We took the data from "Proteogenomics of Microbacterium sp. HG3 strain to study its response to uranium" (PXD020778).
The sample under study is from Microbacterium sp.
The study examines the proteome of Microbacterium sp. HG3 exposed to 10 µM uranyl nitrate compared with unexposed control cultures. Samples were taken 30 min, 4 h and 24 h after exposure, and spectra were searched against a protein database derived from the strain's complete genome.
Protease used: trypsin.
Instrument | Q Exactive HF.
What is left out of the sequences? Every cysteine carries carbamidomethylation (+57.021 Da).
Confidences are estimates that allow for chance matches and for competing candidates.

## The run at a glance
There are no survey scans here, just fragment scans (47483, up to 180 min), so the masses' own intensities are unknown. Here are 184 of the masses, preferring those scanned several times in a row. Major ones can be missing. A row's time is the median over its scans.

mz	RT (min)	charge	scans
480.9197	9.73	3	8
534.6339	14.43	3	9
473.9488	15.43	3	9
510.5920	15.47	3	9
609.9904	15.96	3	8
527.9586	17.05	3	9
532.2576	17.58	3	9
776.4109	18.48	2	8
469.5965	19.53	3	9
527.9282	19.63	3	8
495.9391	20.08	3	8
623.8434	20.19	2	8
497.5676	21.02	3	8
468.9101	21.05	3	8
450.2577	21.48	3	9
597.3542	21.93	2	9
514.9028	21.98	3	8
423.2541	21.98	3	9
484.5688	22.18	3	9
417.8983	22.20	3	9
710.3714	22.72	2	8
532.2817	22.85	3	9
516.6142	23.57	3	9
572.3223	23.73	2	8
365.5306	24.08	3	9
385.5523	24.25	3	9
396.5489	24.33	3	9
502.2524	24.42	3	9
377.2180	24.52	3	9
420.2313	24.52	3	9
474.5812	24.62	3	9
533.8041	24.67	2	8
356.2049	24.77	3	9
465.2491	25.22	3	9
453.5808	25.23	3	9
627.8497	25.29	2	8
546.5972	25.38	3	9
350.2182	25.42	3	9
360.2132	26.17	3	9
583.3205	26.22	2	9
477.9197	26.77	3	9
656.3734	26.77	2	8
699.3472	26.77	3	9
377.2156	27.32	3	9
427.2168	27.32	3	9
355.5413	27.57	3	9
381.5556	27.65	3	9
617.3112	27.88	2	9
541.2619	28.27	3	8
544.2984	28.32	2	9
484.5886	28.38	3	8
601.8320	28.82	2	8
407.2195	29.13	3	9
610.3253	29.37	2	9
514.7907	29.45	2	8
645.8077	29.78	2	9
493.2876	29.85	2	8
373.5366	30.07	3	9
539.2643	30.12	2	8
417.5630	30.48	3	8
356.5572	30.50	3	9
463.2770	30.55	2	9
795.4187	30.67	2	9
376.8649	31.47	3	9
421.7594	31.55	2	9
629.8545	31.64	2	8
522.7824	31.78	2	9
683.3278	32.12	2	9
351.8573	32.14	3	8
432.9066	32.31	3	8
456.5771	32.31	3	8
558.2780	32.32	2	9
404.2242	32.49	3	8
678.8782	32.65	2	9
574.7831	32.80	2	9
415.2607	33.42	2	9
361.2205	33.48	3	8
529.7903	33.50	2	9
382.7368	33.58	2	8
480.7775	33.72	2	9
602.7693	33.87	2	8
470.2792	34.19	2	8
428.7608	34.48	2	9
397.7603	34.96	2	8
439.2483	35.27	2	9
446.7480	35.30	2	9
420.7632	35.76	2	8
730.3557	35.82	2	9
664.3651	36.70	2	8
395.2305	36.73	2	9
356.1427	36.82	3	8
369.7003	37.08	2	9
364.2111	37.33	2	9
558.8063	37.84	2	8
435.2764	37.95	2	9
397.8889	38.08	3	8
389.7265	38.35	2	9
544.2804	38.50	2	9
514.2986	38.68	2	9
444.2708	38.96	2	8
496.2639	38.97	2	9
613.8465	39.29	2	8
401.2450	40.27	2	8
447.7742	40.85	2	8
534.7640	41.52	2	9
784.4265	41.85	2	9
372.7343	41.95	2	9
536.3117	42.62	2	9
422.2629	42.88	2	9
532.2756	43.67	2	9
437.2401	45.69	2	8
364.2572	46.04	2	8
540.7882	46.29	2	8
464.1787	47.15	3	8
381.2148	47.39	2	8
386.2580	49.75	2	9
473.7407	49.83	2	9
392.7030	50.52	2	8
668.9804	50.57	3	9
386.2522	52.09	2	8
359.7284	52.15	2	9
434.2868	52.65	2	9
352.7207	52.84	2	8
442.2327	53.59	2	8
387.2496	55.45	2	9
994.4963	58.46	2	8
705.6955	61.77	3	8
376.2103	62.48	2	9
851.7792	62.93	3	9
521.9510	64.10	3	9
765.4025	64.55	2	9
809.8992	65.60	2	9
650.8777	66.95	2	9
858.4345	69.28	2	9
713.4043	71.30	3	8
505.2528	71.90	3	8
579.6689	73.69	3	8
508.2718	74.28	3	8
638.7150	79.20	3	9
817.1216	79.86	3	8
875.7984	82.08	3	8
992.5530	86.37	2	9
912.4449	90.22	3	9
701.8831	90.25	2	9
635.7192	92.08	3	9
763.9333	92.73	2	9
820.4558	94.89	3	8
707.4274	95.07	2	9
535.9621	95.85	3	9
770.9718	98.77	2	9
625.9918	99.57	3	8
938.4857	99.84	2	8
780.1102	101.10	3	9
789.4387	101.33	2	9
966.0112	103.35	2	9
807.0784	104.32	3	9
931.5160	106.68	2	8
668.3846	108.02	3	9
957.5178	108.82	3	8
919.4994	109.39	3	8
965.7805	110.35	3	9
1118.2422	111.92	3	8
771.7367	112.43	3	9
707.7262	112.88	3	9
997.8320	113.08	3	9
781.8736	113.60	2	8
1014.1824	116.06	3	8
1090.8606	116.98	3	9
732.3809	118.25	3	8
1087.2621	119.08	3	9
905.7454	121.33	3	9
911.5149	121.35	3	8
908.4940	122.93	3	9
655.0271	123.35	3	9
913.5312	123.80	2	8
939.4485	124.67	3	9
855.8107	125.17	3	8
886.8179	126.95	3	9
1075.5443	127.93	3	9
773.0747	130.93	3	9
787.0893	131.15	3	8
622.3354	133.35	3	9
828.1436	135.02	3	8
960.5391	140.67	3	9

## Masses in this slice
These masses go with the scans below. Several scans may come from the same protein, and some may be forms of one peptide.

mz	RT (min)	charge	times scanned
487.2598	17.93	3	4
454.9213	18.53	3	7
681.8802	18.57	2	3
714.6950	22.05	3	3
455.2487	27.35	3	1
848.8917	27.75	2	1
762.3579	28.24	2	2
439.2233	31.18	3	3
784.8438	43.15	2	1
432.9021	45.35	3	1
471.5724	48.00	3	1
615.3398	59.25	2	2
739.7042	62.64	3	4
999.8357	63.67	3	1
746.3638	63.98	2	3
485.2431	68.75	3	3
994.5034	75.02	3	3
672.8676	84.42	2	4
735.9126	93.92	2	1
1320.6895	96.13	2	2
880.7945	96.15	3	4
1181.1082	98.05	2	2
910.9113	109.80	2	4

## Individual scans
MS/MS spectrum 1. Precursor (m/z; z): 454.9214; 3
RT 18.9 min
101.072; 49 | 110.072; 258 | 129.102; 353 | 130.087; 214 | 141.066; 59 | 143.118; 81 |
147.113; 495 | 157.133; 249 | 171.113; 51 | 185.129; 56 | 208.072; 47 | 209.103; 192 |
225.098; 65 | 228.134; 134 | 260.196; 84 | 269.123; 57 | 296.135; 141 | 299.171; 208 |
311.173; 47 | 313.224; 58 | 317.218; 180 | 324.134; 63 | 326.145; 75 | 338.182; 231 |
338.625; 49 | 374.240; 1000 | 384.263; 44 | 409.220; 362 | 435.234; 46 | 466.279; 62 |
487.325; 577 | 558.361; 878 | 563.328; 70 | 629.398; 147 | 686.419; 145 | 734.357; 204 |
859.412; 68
First choice: LSHAPGNGAAIGGLK
Certainty: very high
Other candidates: -
Protein: Phosphoglucomutase, alpha-D-glucose phosphate-specific (pgm, A0A4Y4BDR8, Microbacterium maritypicum)
Matched peaks:
y4 374.240
y6 558.361
y5 487.325
y1 147.113
b4 409.220
y1-H2O 129.102
immonium H 110.072
int. AI-CO 157.133
b3 338.182
y1-NH3 130.087
int. AIGG 299.171
b8 734.357
int. HA 209.103
y3 317.218
y7 629.398
y8 686.419
int. SHA 296.135
int. IGG 228.134
y2 260.196
int. IG-CO 143.118
int. PGNG 326.145
b10-NH3 859.412
int. SH 225.098
int. PGN 269.123
int. AI 185.129
int. IG 171.113

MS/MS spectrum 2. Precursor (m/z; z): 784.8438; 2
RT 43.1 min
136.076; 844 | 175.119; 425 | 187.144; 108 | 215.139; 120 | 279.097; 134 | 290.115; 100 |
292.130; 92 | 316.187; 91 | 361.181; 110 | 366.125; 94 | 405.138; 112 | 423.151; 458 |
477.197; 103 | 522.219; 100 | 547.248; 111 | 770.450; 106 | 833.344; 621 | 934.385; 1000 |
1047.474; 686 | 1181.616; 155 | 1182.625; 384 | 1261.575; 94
First choice: GSYDVLTGNDADADR
Certainty: very high
Other candidates: -
Protein: Phosphoglucomutase, alpha-D-glucose phosphate-specific (pgm, A0A4Y4BDR8, Microbacterium maritypicum)
Matched peaks:
y9 934.385
immonium Y 136.076
y10 1047.474
y8 833.344
b4 423.151
y1 175.119
int. YD 279.097
int. LT 215.139
b4-H2O 405.138
y5 547.248
y3 361.181
int. LT-CO 187.144
b5 522.219
b3-H2O 290.115
y12 1261.575

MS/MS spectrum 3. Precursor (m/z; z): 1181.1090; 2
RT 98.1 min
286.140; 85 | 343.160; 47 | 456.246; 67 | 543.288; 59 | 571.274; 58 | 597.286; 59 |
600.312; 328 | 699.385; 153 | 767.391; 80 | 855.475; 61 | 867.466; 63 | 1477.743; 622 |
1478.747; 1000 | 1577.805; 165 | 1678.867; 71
First choice: AVDGIDLTVPAGSFYGVVGPNGAGK
Certainty: high
Other candidates: -
Protein: ATP-binding cassette domain-containing protein (PWF71_05685, A0AAJ5VDD9, Microbacterium maritypicum)
Matched peaks:
y16 M+1 1478.747
y16 1477.743
y7 600.312
y8 699.385
b3 286.140
b8-H2O 767.391
b5 456.246
y10 855.475
y6 543.288
b6 571.274
b4 343.160

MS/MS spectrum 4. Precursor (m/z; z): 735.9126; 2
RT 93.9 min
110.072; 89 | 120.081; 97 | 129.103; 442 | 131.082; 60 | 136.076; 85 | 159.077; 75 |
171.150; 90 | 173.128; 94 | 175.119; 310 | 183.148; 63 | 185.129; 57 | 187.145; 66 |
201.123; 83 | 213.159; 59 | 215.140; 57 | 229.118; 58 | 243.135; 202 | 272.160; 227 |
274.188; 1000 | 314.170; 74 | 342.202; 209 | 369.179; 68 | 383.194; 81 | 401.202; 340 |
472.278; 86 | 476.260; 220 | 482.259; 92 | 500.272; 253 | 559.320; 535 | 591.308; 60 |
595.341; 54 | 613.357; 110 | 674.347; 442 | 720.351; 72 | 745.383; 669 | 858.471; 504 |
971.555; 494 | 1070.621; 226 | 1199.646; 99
First choice: SAIEVLLAN[Deamidated]GIDVR
Certainty: very high
Other candidates: -
Protein: Phosphoglucomutase, alpha-D-glucose phosphate-specific (pgm, A0A4Y4BDR8, Microbacterium maritypicum)
Matched peaks:
y2 274.188
y7 745.383
y5 559.320
y8 858.471
y9 971.555
y6 674.347
b4 401.202
y1 175.119
b5 500.272
b3 272.160
y10 1070.621
int. IEV 342.202
int. IE 243.135
b6 613.357
b5-H2O 482.259
a5 472.278
int. EV-CO 201.123
b4-H2O 383.194
b2 159.077
int. AIE 314.170
a2 131.082
int. VL 213.159
int. EV 229.118
int. AI 185.129
int. IE-CO 215.140
b6-H2O 595.341

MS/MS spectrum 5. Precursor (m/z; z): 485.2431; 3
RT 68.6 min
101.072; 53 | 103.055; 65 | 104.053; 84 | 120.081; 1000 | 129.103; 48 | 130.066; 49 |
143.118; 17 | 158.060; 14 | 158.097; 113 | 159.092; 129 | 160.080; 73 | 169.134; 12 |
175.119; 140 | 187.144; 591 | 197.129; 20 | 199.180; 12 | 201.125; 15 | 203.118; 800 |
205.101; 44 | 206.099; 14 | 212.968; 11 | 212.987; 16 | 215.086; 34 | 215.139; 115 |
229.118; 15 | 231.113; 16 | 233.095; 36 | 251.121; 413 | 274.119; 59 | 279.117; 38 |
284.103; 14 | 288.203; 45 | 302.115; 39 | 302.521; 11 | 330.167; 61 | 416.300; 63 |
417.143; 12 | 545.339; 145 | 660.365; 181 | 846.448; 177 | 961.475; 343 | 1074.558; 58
First choice: FMTLDWDEKIR
Certainty: very high
Other candidates: -
Protein: Phosphoglucomutase, alpha-D-glucose phosphate-specific (pgm, A0A4Y4BDR8, Microbacterium maritypicum)
Matched peaks:
immonium F 120.081
int. TL-CO 187.144
a2 251.121
y7 961.475
y5 660.365
y6 846.448
y4 545.339
y1 175.119
immonium W 159.092
int. TL 215.139
immonium M 104.053
y3 416.300
int. TLD 330.167
int. DW-CO 274.119
y8 1074.558
y2 288.203
int. MT-CO 205.101
int. DW 302.115
b2 279.117
int. MT 233.095
int. MT-H2O 215.086
int. TL-H2O 197.129
int. LD 229.118
int. LD-CO 201.125
int. DWD 417.143

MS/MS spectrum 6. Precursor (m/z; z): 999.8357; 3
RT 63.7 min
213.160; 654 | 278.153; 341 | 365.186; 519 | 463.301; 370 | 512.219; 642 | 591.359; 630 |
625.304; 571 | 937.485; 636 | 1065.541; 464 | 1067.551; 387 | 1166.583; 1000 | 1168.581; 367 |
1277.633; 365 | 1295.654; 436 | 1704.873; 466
First choice: VLLHQPHGGFGGTSSDIQTQAQLIM[Oxidation]SMK
Certainty: high
Other candidates: -
Protein: ATP-dependent Clp protease proteolytic subunit (NMQ05_07515, A0ACD4B9Y4, Microbacterium maritypicum)
Matched peaks:
y10 1166.583
b2 213.160
y4 512.219
y8 937.485
b5 591.359
y5 625.304
y3 365.186
y9 1065.541
b4 463.301
y11-NH3 1277.633
y2 278.153

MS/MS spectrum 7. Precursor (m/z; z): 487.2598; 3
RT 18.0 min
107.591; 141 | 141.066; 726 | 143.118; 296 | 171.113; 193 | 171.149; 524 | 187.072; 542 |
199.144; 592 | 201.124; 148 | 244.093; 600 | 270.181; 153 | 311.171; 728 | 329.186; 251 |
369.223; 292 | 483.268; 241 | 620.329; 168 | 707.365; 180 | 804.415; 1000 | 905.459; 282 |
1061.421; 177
First choice: ADGIVVTPSHNPPR
Certainty: very high
Other candidates: -
Protein: Phosphoglucomutase, alpha-D-glucose phosphate-specific (pgm, A0A4Y4BDR8, Microbacterium maritypicum)
Matched peaks:
y7 804.415
b3 244.093
int. VV 199.144
b2 187.072
int. VV-CO 171.149
int. GI-CO 143.118
y3 369.223
y8 905.459
y4 483.268
int. GI 171.113
y6 707.365
y5 620.329
int. GIV 270.181
int. VT 201.124

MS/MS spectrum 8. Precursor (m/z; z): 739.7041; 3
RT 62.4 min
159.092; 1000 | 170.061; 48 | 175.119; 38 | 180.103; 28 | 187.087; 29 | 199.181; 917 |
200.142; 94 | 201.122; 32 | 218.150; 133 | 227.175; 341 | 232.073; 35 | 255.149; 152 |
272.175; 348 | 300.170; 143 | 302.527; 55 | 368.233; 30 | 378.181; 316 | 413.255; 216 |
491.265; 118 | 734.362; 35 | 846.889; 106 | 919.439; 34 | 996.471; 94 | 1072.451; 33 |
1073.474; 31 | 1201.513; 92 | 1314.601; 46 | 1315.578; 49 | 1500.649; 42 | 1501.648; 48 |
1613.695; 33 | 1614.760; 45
First choice: IIWLGSEVRDENANEICAK
Certainty: high
Other candidates: -
Protein: ATP-dependent Clp protease proteolytic subunit (NMQ05_07515, A0ACD4B9Y4, Microbacterium maritypicum)
Matched peaks:
immonium W 159.092
a2 199.181
int. IW-CO 272.175
b2 227.175
y3 378.181
b3 413.255
int. IW 300.170
y2 218.150
y4 491.265
int. CA 232.073
y8 919.439
y2-NH3 201.122

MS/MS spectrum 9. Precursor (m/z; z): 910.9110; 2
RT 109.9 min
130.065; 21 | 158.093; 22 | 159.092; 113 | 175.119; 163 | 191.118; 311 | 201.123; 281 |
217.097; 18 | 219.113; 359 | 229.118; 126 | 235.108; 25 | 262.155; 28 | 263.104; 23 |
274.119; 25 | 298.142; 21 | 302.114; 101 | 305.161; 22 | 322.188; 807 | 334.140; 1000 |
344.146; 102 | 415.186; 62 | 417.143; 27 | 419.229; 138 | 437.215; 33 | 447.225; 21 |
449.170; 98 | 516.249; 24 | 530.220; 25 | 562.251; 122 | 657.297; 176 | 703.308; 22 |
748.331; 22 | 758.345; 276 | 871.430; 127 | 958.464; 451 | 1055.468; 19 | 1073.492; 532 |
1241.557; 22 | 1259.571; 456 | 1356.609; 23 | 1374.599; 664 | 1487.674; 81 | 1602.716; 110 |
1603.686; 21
First choice: FADIDWDSLTGYDFR
Certainty: very high
Other candidates: -
Protein: Phosphoglucomutase, alpha-D-glucose phosphate-specific (pgm, A0A4Y4BDR8, Microbacterium maritypicum)
Matched peaks:
b3 334.140
y2 322.188
y11 1374.599
y9 1073.492
y10 1259.571
y8 958.464
b2 219.113
a2 191.118
int. SL 201.123
y6 758.345
y5 657.297
y1 175.119
a4 419.229
y7 871.430
int. DI 229.118
b5 562.251
immonium W 159.092
y13 1602.716
int. DID 344.146
int. DW 302.114
y12 1487.674
y3 437.215
int. DWD 417.143
int. DW-CO 274.119
int. DF-CO 235.108
int. DF 263.104
y1-NH3 158.093
y2-NH3 305.161
y10-H2O 1241.557
b6 748.331
b4 447.225

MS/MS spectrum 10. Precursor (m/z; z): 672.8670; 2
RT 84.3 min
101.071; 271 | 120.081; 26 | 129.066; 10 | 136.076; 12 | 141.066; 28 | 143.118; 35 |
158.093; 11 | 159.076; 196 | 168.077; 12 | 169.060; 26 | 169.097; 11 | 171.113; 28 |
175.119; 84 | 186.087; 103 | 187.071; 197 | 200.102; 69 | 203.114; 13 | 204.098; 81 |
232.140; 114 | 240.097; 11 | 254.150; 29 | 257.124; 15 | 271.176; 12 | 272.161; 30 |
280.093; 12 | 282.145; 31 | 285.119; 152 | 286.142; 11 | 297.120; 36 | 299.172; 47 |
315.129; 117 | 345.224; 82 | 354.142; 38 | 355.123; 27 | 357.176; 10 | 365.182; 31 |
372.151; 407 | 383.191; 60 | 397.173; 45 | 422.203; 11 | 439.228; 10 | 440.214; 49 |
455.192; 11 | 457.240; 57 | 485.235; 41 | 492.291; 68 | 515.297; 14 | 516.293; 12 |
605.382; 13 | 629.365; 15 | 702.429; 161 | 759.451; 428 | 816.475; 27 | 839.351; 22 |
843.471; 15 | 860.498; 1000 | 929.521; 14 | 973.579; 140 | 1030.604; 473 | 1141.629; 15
First choice: DAQGITGPLFLGR
Certainty: very high
Other candidates: -
Protein: Phosphoglucomutase, alpha-D-glucose phosphate-specific (pgm, A0A4Y4BDR8, Microbacterium maritypicum)
Matched peaks:
y8 860.498
y10 1030.604
y7 759.451
b4 372.151
immonium Q 101.071
b2 187.071
a2 159.076
y6 702.429
y9 973.579
b3 315.129
y2 232.140
int. QG 186.087
y1 175.119
y3 345.224
int. AQ 200.102
y4 492.291
a5 457.240
int. QGI 299.172
b5 485.235
b4-H2O 354.142
b3-H2O 297.120
int. GI-CO 143.118
int. GIT 272.161
int. GIT-H2O 254.150
int. GI 171.113
b4-NH3 355.123
immonium F 120.081
b2-H2O 169.060
int. AQG 257.124
y8-NH3 843.471
y11-NH3 1141.629
y5 605.382
y1-NH3 158.093

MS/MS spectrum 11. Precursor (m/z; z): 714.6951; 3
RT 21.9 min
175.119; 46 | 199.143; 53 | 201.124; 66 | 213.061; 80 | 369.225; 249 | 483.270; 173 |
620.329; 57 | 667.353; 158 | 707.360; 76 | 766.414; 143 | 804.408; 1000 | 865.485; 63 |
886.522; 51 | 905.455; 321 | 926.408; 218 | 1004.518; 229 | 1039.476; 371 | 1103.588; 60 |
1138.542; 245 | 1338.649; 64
Relative to scan 7, this peptide measures about 682.31 Da heavier. Shared peaks include scan 7's y3, y4, y5, y6, y7 and y8. Moved by the same mass: that scan's b3 to 926.408 (b10 here).
First choice: AADDPGRADGIVVTPSHNPPR
Certainty: very high
Other candidates: -
Protein: a variant or close relative of Phosphoglucomutase, alpha-D-glucose phosphate-specific (pgm, A0A4Y4BDR8, Microbacterium maritypicum)
Matched peaks:
y7 804.408
b11 1039.476
y8 905.455
y3 369.225
b12 1138.542
y9 1004.518
b10 926.408
y4 483.270
y6 707.360
int. VT 201.124
b14 1338.649
y10 1103.588
y5 620.329
int. VV 199.143
y1 175.119

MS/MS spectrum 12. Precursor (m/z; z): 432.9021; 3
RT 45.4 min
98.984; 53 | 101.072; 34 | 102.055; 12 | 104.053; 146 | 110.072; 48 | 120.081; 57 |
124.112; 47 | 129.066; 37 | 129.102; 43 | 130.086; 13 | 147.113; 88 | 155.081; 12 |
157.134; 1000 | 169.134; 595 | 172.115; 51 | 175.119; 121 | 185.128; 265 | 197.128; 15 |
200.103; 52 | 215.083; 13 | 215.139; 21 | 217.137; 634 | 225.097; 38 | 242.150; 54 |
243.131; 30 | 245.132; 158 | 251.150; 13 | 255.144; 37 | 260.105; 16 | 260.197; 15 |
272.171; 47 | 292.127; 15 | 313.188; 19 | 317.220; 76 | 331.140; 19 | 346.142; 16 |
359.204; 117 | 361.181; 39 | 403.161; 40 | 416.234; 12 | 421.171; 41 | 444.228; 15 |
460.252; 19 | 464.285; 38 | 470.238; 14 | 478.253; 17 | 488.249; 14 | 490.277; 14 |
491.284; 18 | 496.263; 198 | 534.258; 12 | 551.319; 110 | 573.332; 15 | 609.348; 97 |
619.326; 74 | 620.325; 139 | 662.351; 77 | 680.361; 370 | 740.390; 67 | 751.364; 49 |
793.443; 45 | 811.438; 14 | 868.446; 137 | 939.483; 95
First choice: IMLAGAMIHSPR
Certainty: very high
Other candidates: -
Protein: ATP-binding cassette domain-containing protein (PWF71_05685, A0AAJ5VDD9, Microbacterium maritypicum)
Matched peaks:
a2 217.137
y4 496.263
b2 245.132
immonium M 104.053
y8 868.446
y1 175.119
y3 359.204
y5 609.348
y9 939.483
y6 740.390
int. LAG 242.150
int. AGA 200.103
immonium H 110.072
y2 272.171
y2-NH3 255.144
int. LAGA 313.188
y4-H2O 478.253
int. GAM 260.105

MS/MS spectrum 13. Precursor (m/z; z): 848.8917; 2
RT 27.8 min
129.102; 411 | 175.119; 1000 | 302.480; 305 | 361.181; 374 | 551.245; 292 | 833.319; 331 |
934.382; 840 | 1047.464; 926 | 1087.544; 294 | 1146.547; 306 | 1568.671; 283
Compared with scan 2, the neutral mass is about 128.10 Da heavier. Shared peaks include that scan's y1, y3, y9 and y10. Shifted by that mass: scan 2's b4 to 551.245 (b5 here).
First choice: KGSYDVLTGNDADADR
Certainty: high
Other candidates: -
Protein: Phosphoglucomutase, alpha-D-glucose phosphate-specific (pgm, A0A4Y4BDR8, Microbacterium maritypicum)
Matched peaks:
y1 175.119
y10 1047.464
y9 934.382
y3 361.181
y11 1146.547
b5 551.245
y15 1568.671

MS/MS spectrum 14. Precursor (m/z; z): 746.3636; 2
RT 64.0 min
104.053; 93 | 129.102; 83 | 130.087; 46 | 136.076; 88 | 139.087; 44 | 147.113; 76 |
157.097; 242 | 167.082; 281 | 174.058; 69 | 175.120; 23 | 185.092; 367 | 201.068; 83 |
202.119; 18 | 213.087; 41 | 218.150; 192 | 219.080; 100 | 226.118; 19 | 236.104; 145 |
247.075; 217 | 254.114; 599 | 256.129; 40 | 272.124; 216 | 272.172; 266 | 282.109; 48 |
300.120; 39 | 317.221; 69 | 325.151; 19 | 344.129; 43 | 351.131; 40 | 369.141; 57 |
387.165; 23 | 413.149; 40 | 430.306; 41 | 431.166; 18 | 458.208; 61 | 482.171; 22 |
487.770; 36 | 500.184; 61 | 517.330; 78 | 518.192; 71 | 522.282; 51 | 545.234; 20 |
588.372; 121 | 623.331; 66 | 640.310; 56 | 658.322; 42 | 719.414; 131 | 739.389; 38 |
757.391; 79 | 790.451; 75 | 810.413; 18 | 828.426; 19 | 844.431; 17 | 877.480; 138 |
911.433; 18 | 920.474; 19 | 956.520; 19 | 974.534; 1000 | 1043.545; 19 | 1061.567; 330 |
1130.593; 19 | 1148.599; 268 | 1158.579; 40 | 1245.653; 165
First choice: MDPSSPSAMASLVAK
Certainty: very high
Other candidates: -
Protein: Phosphoglucomutase, alpha-D-glucose phosphate-specific (pgm, A0A4Y4BDR8, Microbacterium maritypicum)
Matched peaks:
y10 974.534
int. PSS-H2O 254.114
int. PS 185.092
y11 1061.567
int. PS-H2O 167.082
y12 1148.599
int. PS-CO 157.097
b2 247.075
int. PSS 272.124
y2 218.150
y13 1245.653
y9 877.480
y7 719.414
y6 588.372
a2 219.080
immonium M 104.053
y1-H2O 129.102
y5 517.330
y1 147.113
y8 790.451
b5 518.192
y3 317.221
y13++ 623.331
b5-H2O 500.184
int. PSAMA 458.208
y11-H2O++ 522.282
int. DPS-H2O 282.109
y1-NH3 130.087
b3 344.129
y4 430.306
int. DP 213.087
int. PSA 256.129
b4-H2O 413.149
int. DPS 300.120
y10++ 487.770
y10-H2O 956.520
y12-H2O 1130.593

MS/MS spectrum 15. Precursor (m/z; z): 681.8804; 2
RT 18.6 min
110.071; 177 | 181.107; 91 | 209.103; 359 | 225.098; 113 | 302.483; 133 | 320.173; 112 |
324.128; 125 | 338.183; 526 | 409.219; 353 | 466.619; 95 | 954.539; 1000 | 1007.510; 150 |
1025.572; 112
First choice: LSHAPGNGAAIGGLK
Certainty: low
Other candidates: -
Protein: Phosphoglucomutase, alpha-D-glucose phosphate-specific (pgm, A0A4Y4BDR8, Microbacterium maritypicum), if the peptide is right
Matched peaks:
y11 954.539
b3 338.183
int. HA 209.103
b4 409.219
immonium H 110.071
int. SH 225.098
y12 1025.572
b3-H2O 320.173
int. HA-CO 181.107

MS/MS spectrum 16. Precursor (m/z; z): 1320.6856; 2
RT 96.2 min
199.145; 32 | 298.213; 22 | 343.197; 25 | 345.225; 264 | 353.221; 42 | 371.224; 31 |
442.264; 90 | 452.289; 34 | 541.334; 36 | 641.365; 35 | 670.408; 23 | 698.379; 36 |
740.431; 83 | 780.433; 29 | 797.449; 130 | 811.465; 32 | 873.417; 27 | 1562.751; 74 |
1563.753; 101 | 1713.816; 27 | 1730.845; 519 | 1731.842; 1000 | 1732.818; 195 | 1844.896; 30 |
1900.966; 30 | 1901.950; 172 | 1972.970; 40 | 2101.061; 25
First choice: VVVTAAQAGIPAPAFSSSLSYYDGIR
Certainty: high
Other candidates: -
Matched peaks:
y16 M+1 1731.842
y16 1730.845
y3 345.225
b9 797.449
y14 M+1 1563.753
b8 740.431
y14 1562.751
b6 541.334
b5-H2O 452.289
b2 199.145
y18 1900.966
b9-NH3 780.433
y16-NH3 1713.816
y7 873.417
int. VTAA 343.197
b3 298.213

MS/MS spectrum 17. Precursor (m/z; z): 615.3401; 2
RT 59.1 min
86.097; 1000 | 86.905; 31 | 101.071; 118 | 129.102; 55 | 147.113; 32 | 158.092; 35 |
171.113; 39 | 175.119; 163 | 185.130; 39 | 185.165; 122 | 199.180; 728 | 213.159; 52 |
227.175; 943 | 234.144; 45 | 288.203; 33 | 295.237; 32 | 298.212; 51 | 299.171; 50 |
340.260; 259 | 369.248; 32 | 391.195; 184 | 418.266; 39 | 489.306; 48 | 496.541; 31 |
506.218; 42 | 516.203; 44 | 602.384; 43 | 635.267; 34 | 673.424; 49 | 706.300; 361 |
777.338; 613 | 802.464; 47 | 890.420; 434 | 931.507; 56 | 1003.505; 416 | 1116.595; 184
First choice: ILLLAAEDSER
Certainty: very high
Other candidates: -
Protein: ATP-dependent Clp protease proteolytic subunit (NMQ05_07515, A0ACD4B9Y4, Microbacterium maritypicum)
Matched peaks:
immonium L/I 86.097
b2 227.175
a2 199.180
y7 777.338
y8 890.420
y9 1003.505
y6 706.300
b3 340.260
y3 391.195
y10 1116.595
y1 175.119
int. LLA 298.212
y4 506.218
int. LA 185.130
y1-NH3 158.092
y5 635.267
int. LLAA 369.248

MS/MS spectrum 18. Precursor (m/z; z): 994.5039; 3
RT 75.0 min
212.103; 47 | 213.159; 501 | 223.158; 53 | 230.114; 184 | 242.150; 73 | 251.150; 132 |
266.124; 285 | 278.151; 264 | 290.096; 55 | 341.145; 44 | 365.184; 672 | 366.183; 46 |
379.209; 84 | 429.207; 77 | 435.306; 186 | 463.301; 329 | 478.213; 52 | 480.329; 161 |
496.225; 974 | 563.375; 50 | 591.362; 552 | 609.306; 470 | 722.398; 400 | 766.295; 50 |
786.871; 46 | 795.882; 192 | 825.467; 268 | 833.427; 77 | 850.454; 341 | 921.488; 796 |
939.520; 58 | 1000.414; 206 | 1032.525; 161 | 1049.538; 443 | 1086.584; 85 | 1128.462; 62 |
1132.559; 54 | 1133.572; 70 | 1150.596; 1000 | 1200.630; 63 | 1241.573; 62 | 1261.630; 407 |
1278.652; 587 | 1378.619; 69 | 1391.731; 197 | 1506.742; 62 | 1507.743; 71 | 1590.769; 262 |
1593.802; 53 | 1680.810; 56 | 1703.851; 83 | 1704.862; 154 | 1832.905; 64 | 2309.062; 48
Against scan 6, the neutral mass is about 16.00 Da lighter. Recurring here: scan 6's b2, b4, b5, y2 and y3. Shifted by that mass: that scan's y4 to 496.225, y5 to 609.306, y8 to 921.488, y9 to 1049.538, y10 to 1150.596.
First choice: VLLHQPHGGFGGTSSDIQTQAQLIMSMK
Certainty: very high
Other candidates: -
Protein: ATP-dependent Clp protease proteolytic subunit (NMQ05_07515, A0ACD4B9Y4, Microbacterium maritypicum)
Matched peaks:
y10 1150.596
y4 496.225
y8 921.488
y3 365.184
y11 1278.652
b5 591.362
b2 213.159
y5 609.306
y9 1049.538
y11-NH3 1261.630
y6 722.398
y7 850.454
b4 463.301
int. HQ 266.124
b7 825.467
y2 278.151
b16 1590.769
y12 1391.731
b16++ 795.882
a4 435.306
int. QT 230.114
y9-NH3 1032.525
b17 M+1 1704.862
int. LH 251.150
b10 1086.584
int. LHQ 379.209
b17 1703.851
y7-NH3 833.427
int. QTQA 429.207
int. IQ 242.150
y13 M+1 1507.743
y10-NH3 1133.572
b12 1200.630
y13 1506.742
b9 939.520
y15 1680.810
int. SSD 290.096
y14 1593.802
y4-H2O 478.213
int. QT-H2O 212.103
b16-H2O++ 786.871

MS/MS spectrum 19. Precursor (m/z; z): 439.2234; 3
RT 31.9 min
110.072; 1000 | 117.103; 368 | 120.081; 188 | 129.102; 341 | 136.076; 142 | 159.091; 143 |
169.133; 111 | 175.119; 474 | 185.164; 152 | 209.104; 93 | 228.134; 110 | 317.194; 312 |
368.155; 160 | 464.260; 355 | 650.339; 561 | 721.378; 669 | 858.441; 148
First choice: VQTEHAWFAAR
Certainty: very high
Other candidates: -
Protein: Phosphoglucomutase, alpha-D-glucose phosphate-specific (pgm, A0A4Y4BDR8, Microbacterium maritypicum)
Matched peaks:
immonium H 110.072
y6 721.378
y5 650.339
y1 175.119
y4 464.260
y3 317.194
immonium F 120.081
int. TEH 368.155
y7 858.441
immonium W 159.091
b2 228.134
int. HA 209.104

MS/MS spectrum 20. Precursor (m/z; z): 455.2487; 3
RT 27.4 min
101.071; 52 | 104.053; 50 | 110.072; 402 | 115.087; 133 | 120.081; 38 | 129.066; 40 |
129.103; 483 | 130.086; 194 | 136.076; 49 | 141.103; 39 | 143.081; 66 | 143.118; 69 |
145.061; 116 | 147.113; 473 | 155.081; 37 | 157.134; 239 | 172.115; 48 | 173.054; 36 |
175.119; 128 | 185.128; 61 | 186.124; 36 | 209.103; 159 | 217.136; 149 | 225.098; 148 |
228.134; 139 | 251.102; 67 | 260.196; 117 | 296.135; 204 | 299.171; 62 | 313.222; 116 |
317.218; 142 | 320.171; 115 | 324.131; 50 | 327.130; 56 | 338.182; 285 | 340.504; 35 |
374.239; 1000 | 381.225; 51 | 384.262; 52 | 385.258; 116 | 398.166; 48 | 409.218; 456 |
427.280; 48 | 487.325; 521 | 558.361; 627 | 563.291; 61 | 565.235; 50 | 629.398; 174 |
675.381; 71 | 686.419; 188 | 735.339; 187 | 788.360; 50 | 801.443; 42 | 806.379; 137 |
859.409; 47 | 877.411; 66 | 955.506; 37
Relative to scan 1, this peptide measures about 0.98 Da heavier. The peaks in common include that scan's y1, y2, y3, y4, y5, y6, y7 and y8. Moved by the same mass: that scan's b8 to 735.339.
First choice: LSHAPGN[Deamidated]GAAIGGLK
Certainty: very high
Other candidates: -
Protein: Phosphoglucomutase, alpha-D-glucose phosphate-specific (pgm, A0A4Y4BDR8, Microbacterium maritypicum)
Matched peaks:
y4 374.239
y6 558.361
y5 487.325
y1-H2O 129.103
y1 147.113
b4 409.218
immonium H 110.072
b3 338.182
int. AI-CO 157.134
int. SHA 296.135
y1-NH3 130.086
y8 686.419
b8 735.339
y7 629.398
int. HA 209.103
int. SH 225.098
y3 317.218
int. IGG 228.134
b9 806.379
int. AA-CO 115.087
y2 260.196
int. GN[Deamidated]-CO 145.061
b3-H2O 320.171
int. AA 143.081
b10 877.411
int. AIGG 299.171
int. AI 185.128
b6 563.291
int. PGN[Deamidated]G 327.130
int. GA-CO 101.071
a4 381.225
b9-H2O 788.360
int. PGN[Deamidated]GA 398.166
b10-H2O 859.409
y9 801.443
int. GA 129.066
int. PG 155.081
int. GN[Deamidated] 173.054

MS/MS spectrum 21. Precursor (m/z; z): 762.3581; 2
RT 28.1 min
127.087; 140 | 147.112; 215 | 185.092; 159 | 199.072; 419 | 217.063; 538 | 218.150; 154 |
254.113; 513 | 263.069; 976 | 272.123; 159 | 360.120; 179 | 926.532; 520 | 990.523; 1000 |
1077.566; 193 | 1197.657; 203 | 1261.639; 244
First choice: M[Oxidation]DPSSPSAM[Oxidation]ASLVAK
Certainty: high
Other candidates: -
Protein: Phosphoglucomutase, alpha-D-glucose phosphate-specific (pgm, A0A4Y4BDR8, Microbacterium maritypicum)
Matched peaks:
y10 990.523
b2 263.069
y10-CH4SO 926.532
int. PSS-H2O 254.113
b2-CH4SO 199.072
y13 1261.639
y1 147.112
y11 1077.566
b3 360.120
int. PSS 272.123
int. PS 185.092
y2 218.150

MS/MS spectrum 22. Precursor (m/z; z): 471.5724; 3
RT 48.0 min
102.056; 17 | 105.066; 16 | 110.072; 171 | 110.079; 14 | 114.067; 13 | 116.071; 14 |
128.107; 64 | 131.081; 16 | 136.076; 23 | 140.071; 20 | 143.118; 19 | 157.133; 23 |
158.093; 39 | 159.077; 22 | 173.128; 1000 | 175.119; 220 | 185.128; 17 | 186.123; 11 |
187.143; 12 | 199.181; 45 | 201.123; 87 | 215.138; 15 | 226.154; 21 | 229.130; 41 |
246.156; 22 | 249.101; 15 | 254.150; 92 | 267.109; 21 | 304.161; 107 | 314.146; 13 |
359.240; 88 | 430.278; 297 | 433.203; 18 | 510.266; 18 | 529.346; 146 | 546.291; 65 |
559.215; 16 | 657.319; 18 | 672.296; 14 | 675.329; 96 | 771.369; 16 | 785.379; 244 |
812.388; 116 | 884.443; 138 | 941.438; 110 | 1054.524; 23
First choice: SIGTIEHELEER
Certainty: very high
Other candidates: -
Matched peaks:
a2 173.128
y1 175.119
immonium H 110.072
y6 812.388
y7 941.438
y2 304.161
y5 675.329
b2 201.123
y4 546.291
y1-NH3 158.093
y8 1054.524
int. GT 159.077
int. EH 267.109
y5-H2O 657.319
y3 433.203
immonium E 102.056
int. GT-CO 131.081
int. TI 215.138
int. TI-CO 187.143
Probably mixed in: LLDRGDDVVALAR/3 at m/z 471.60, with y2 246.156, y3 359.240, y4 430.278, y5 529.346, b7 785.379, b8 884.443

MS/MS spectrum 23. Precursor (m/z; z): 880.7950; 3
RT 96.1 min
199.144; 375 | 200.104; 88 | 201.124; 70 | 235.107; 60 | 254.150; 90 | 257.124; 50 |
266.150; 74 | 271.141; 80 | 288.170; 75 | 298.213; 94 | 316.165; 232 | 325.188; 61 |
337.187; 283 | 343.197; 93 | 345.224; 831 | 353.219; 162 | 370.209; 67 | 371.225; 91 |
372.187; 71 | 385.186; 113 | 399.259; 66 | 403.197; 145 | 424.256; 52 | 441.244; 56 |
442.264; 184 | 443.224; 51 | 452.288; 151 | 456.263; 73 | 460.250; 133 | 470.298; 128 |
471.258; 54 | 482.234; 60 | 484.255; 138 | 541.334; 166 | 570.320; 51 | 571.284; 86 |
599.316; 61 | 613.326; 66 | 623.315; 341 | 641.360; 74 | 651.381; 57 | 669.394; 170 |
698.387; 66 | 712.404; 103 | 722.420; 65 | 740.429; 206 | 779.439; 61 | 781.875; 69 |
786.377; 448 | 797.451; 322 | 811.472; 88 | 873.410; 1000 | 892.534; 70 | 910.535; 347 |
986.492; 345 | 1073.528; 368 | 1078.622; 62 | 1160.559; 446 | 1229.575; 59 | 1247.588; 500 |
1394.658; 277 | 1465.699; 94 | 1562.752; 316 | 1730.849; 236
The same neutral mass as scan 16, in a different charge state and at about the same time. Recurring here: scan 16's b3, b6, b8, b9, y3, y7, y14 and y16.
First choice: VVVTAAQAGIPAPAFSSSLSYYDGIR
Certainty: very high
Other candidates: -
Matched peaks:
y7 873.410
y3 345.224
y11 1247.588
y6 786.377
y10 1160.559
b2 199.144
y9 1073.528
b10 910.535
y8 986.492
y5 623.315
b9 797.451
y14 1562.752
int. PAPA 337.187
y12 1394.658
y16 1730.849
int. PAF 316.165
b8 740.429
b7 669.394
b6 541.334
b5-H2O 452.288
int. PAFS 403.197
int. PAPAF 484.255
y4 460.250
b5 470.298
y13 1465.699
b3 298.213
int. VTAA 343.197
int. AQ 200.104
int. PAPAFS 571.284
int. AAQ 271.141
int. PAP 266.150
int. TAAQ 372.187
b10-H2O 892.534
int. VT 201.124
y14++ 781.875
int. QAGI 370.209
b4 399.259
b8-H2O 722.420
b12 1078.622
b9-H2O 779.439
int. FS 235.107
y11-H2O 1229.575
b7-H2O 651.381
y4-NH3 443.224
int. QAG 257.124

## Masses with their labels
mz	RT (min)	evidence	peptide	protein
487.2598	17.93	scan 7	ADGIVVTPSHNPPR	pgm
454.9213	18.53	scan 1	LSHAPGNGAAIGGLK	pgm
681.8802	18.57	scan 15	LSHAPGNGAAIGGLK (uncertain)	pgm, if the peptide is right
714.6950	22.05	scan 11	AADDPGRADGIVVTPSHNPPR	a variant or close relative of pgm
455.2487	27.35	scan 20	LSHAPGN[Deamidated]GAAIGGLK	pgm
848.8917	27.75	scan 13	KGSYDVLTGNDADADR	pgm
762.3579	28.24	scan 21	M[Oxidation]DPSSPSAM[Oxidation]ASLVAK	pgm
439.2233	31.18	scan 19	VQTEHAWFAAR	pgm
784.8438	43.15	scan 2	GSYDVLTGNDADADR	pgm
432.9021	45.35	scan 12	IMLAGAMIHSPR	ATP-binding cassette domain-containing protein (A0AAJ5VDD9)
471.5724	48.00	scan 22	SIGTIEHELEER	-
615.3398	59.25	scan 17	ILLLAAEDSER	ATP-dependent Clp protease proteolytic subunit (A0ACD4B9Y4)
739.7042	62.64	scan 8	IIWLGSEVRDENANEICAK	ATP-dependent Clp protease proteolytic subunit (A0ACD4B9Y4)
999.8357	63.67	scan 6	VLLHQPHGGFGGTSSDIQTQAQLIM[Oxidation]SMK	ATP-dependent Clp protease proteolytic subunit (A0ACD4B9Y4)
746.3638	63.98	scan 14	MDPSSPSAMASLVAK	pgm
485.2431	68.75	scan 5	FMTLDWDEKIR	pgm
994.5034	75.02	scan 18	VLLHQPHGGFGGTSSDIQTQAQLIMSMK	ATP-dependent Clp protease proteolytic subunit (A0ACD4B9Y4)
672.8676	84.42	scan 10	DAQGITGPLFLGR	pgm
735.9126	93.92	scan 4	SAIEVLLAN[Deamidated]GIDVR	pgm
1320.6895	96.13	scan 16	VVVTAAQAGIPAPAFSSSLSYYDGIR	-
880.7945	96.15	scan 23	VVVTAAQAGIPAPAFSSSLSYYDGIR	-
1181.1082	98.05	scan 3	AVDGIDLTVPAGSFYGVVGPNGAGK	ATP-binding cassette domain-containing protein (A0AAJ5VDD9)
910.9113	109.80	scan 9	FADIDWDSLTGYDFR	pgm

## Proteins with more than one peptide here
- Scans 1, 2, 4, 5, 7, 9, 10, 11, 13, 14, 19, 20 and 21: 11 peptides of Phosphoglucomutase, alpha-D-glucose phosphate-specific (pgm, A0A4Y4BDR8, Microbacterium maritypicum) or of its close relatives. Scan 15 may belong here too.
- Scans 3 and 12: 2 peptides of ATP-binding cassette domain-containing protein (PWF71_05685, A0AAJ5VDD9, Microbacterium maritypicum). These scans cover residues 412-436 and 537-548 of its 646 residues.
- Scans 6, 8, 17 and 18: 3 peptides of ATP-dependent Clp protease proteolytic subunit (NMQ05_07515, A0ACD4B9Y4, Microbacterium maritypicum). These scans cover residues 20-49 and 111-138 of its 198 residues.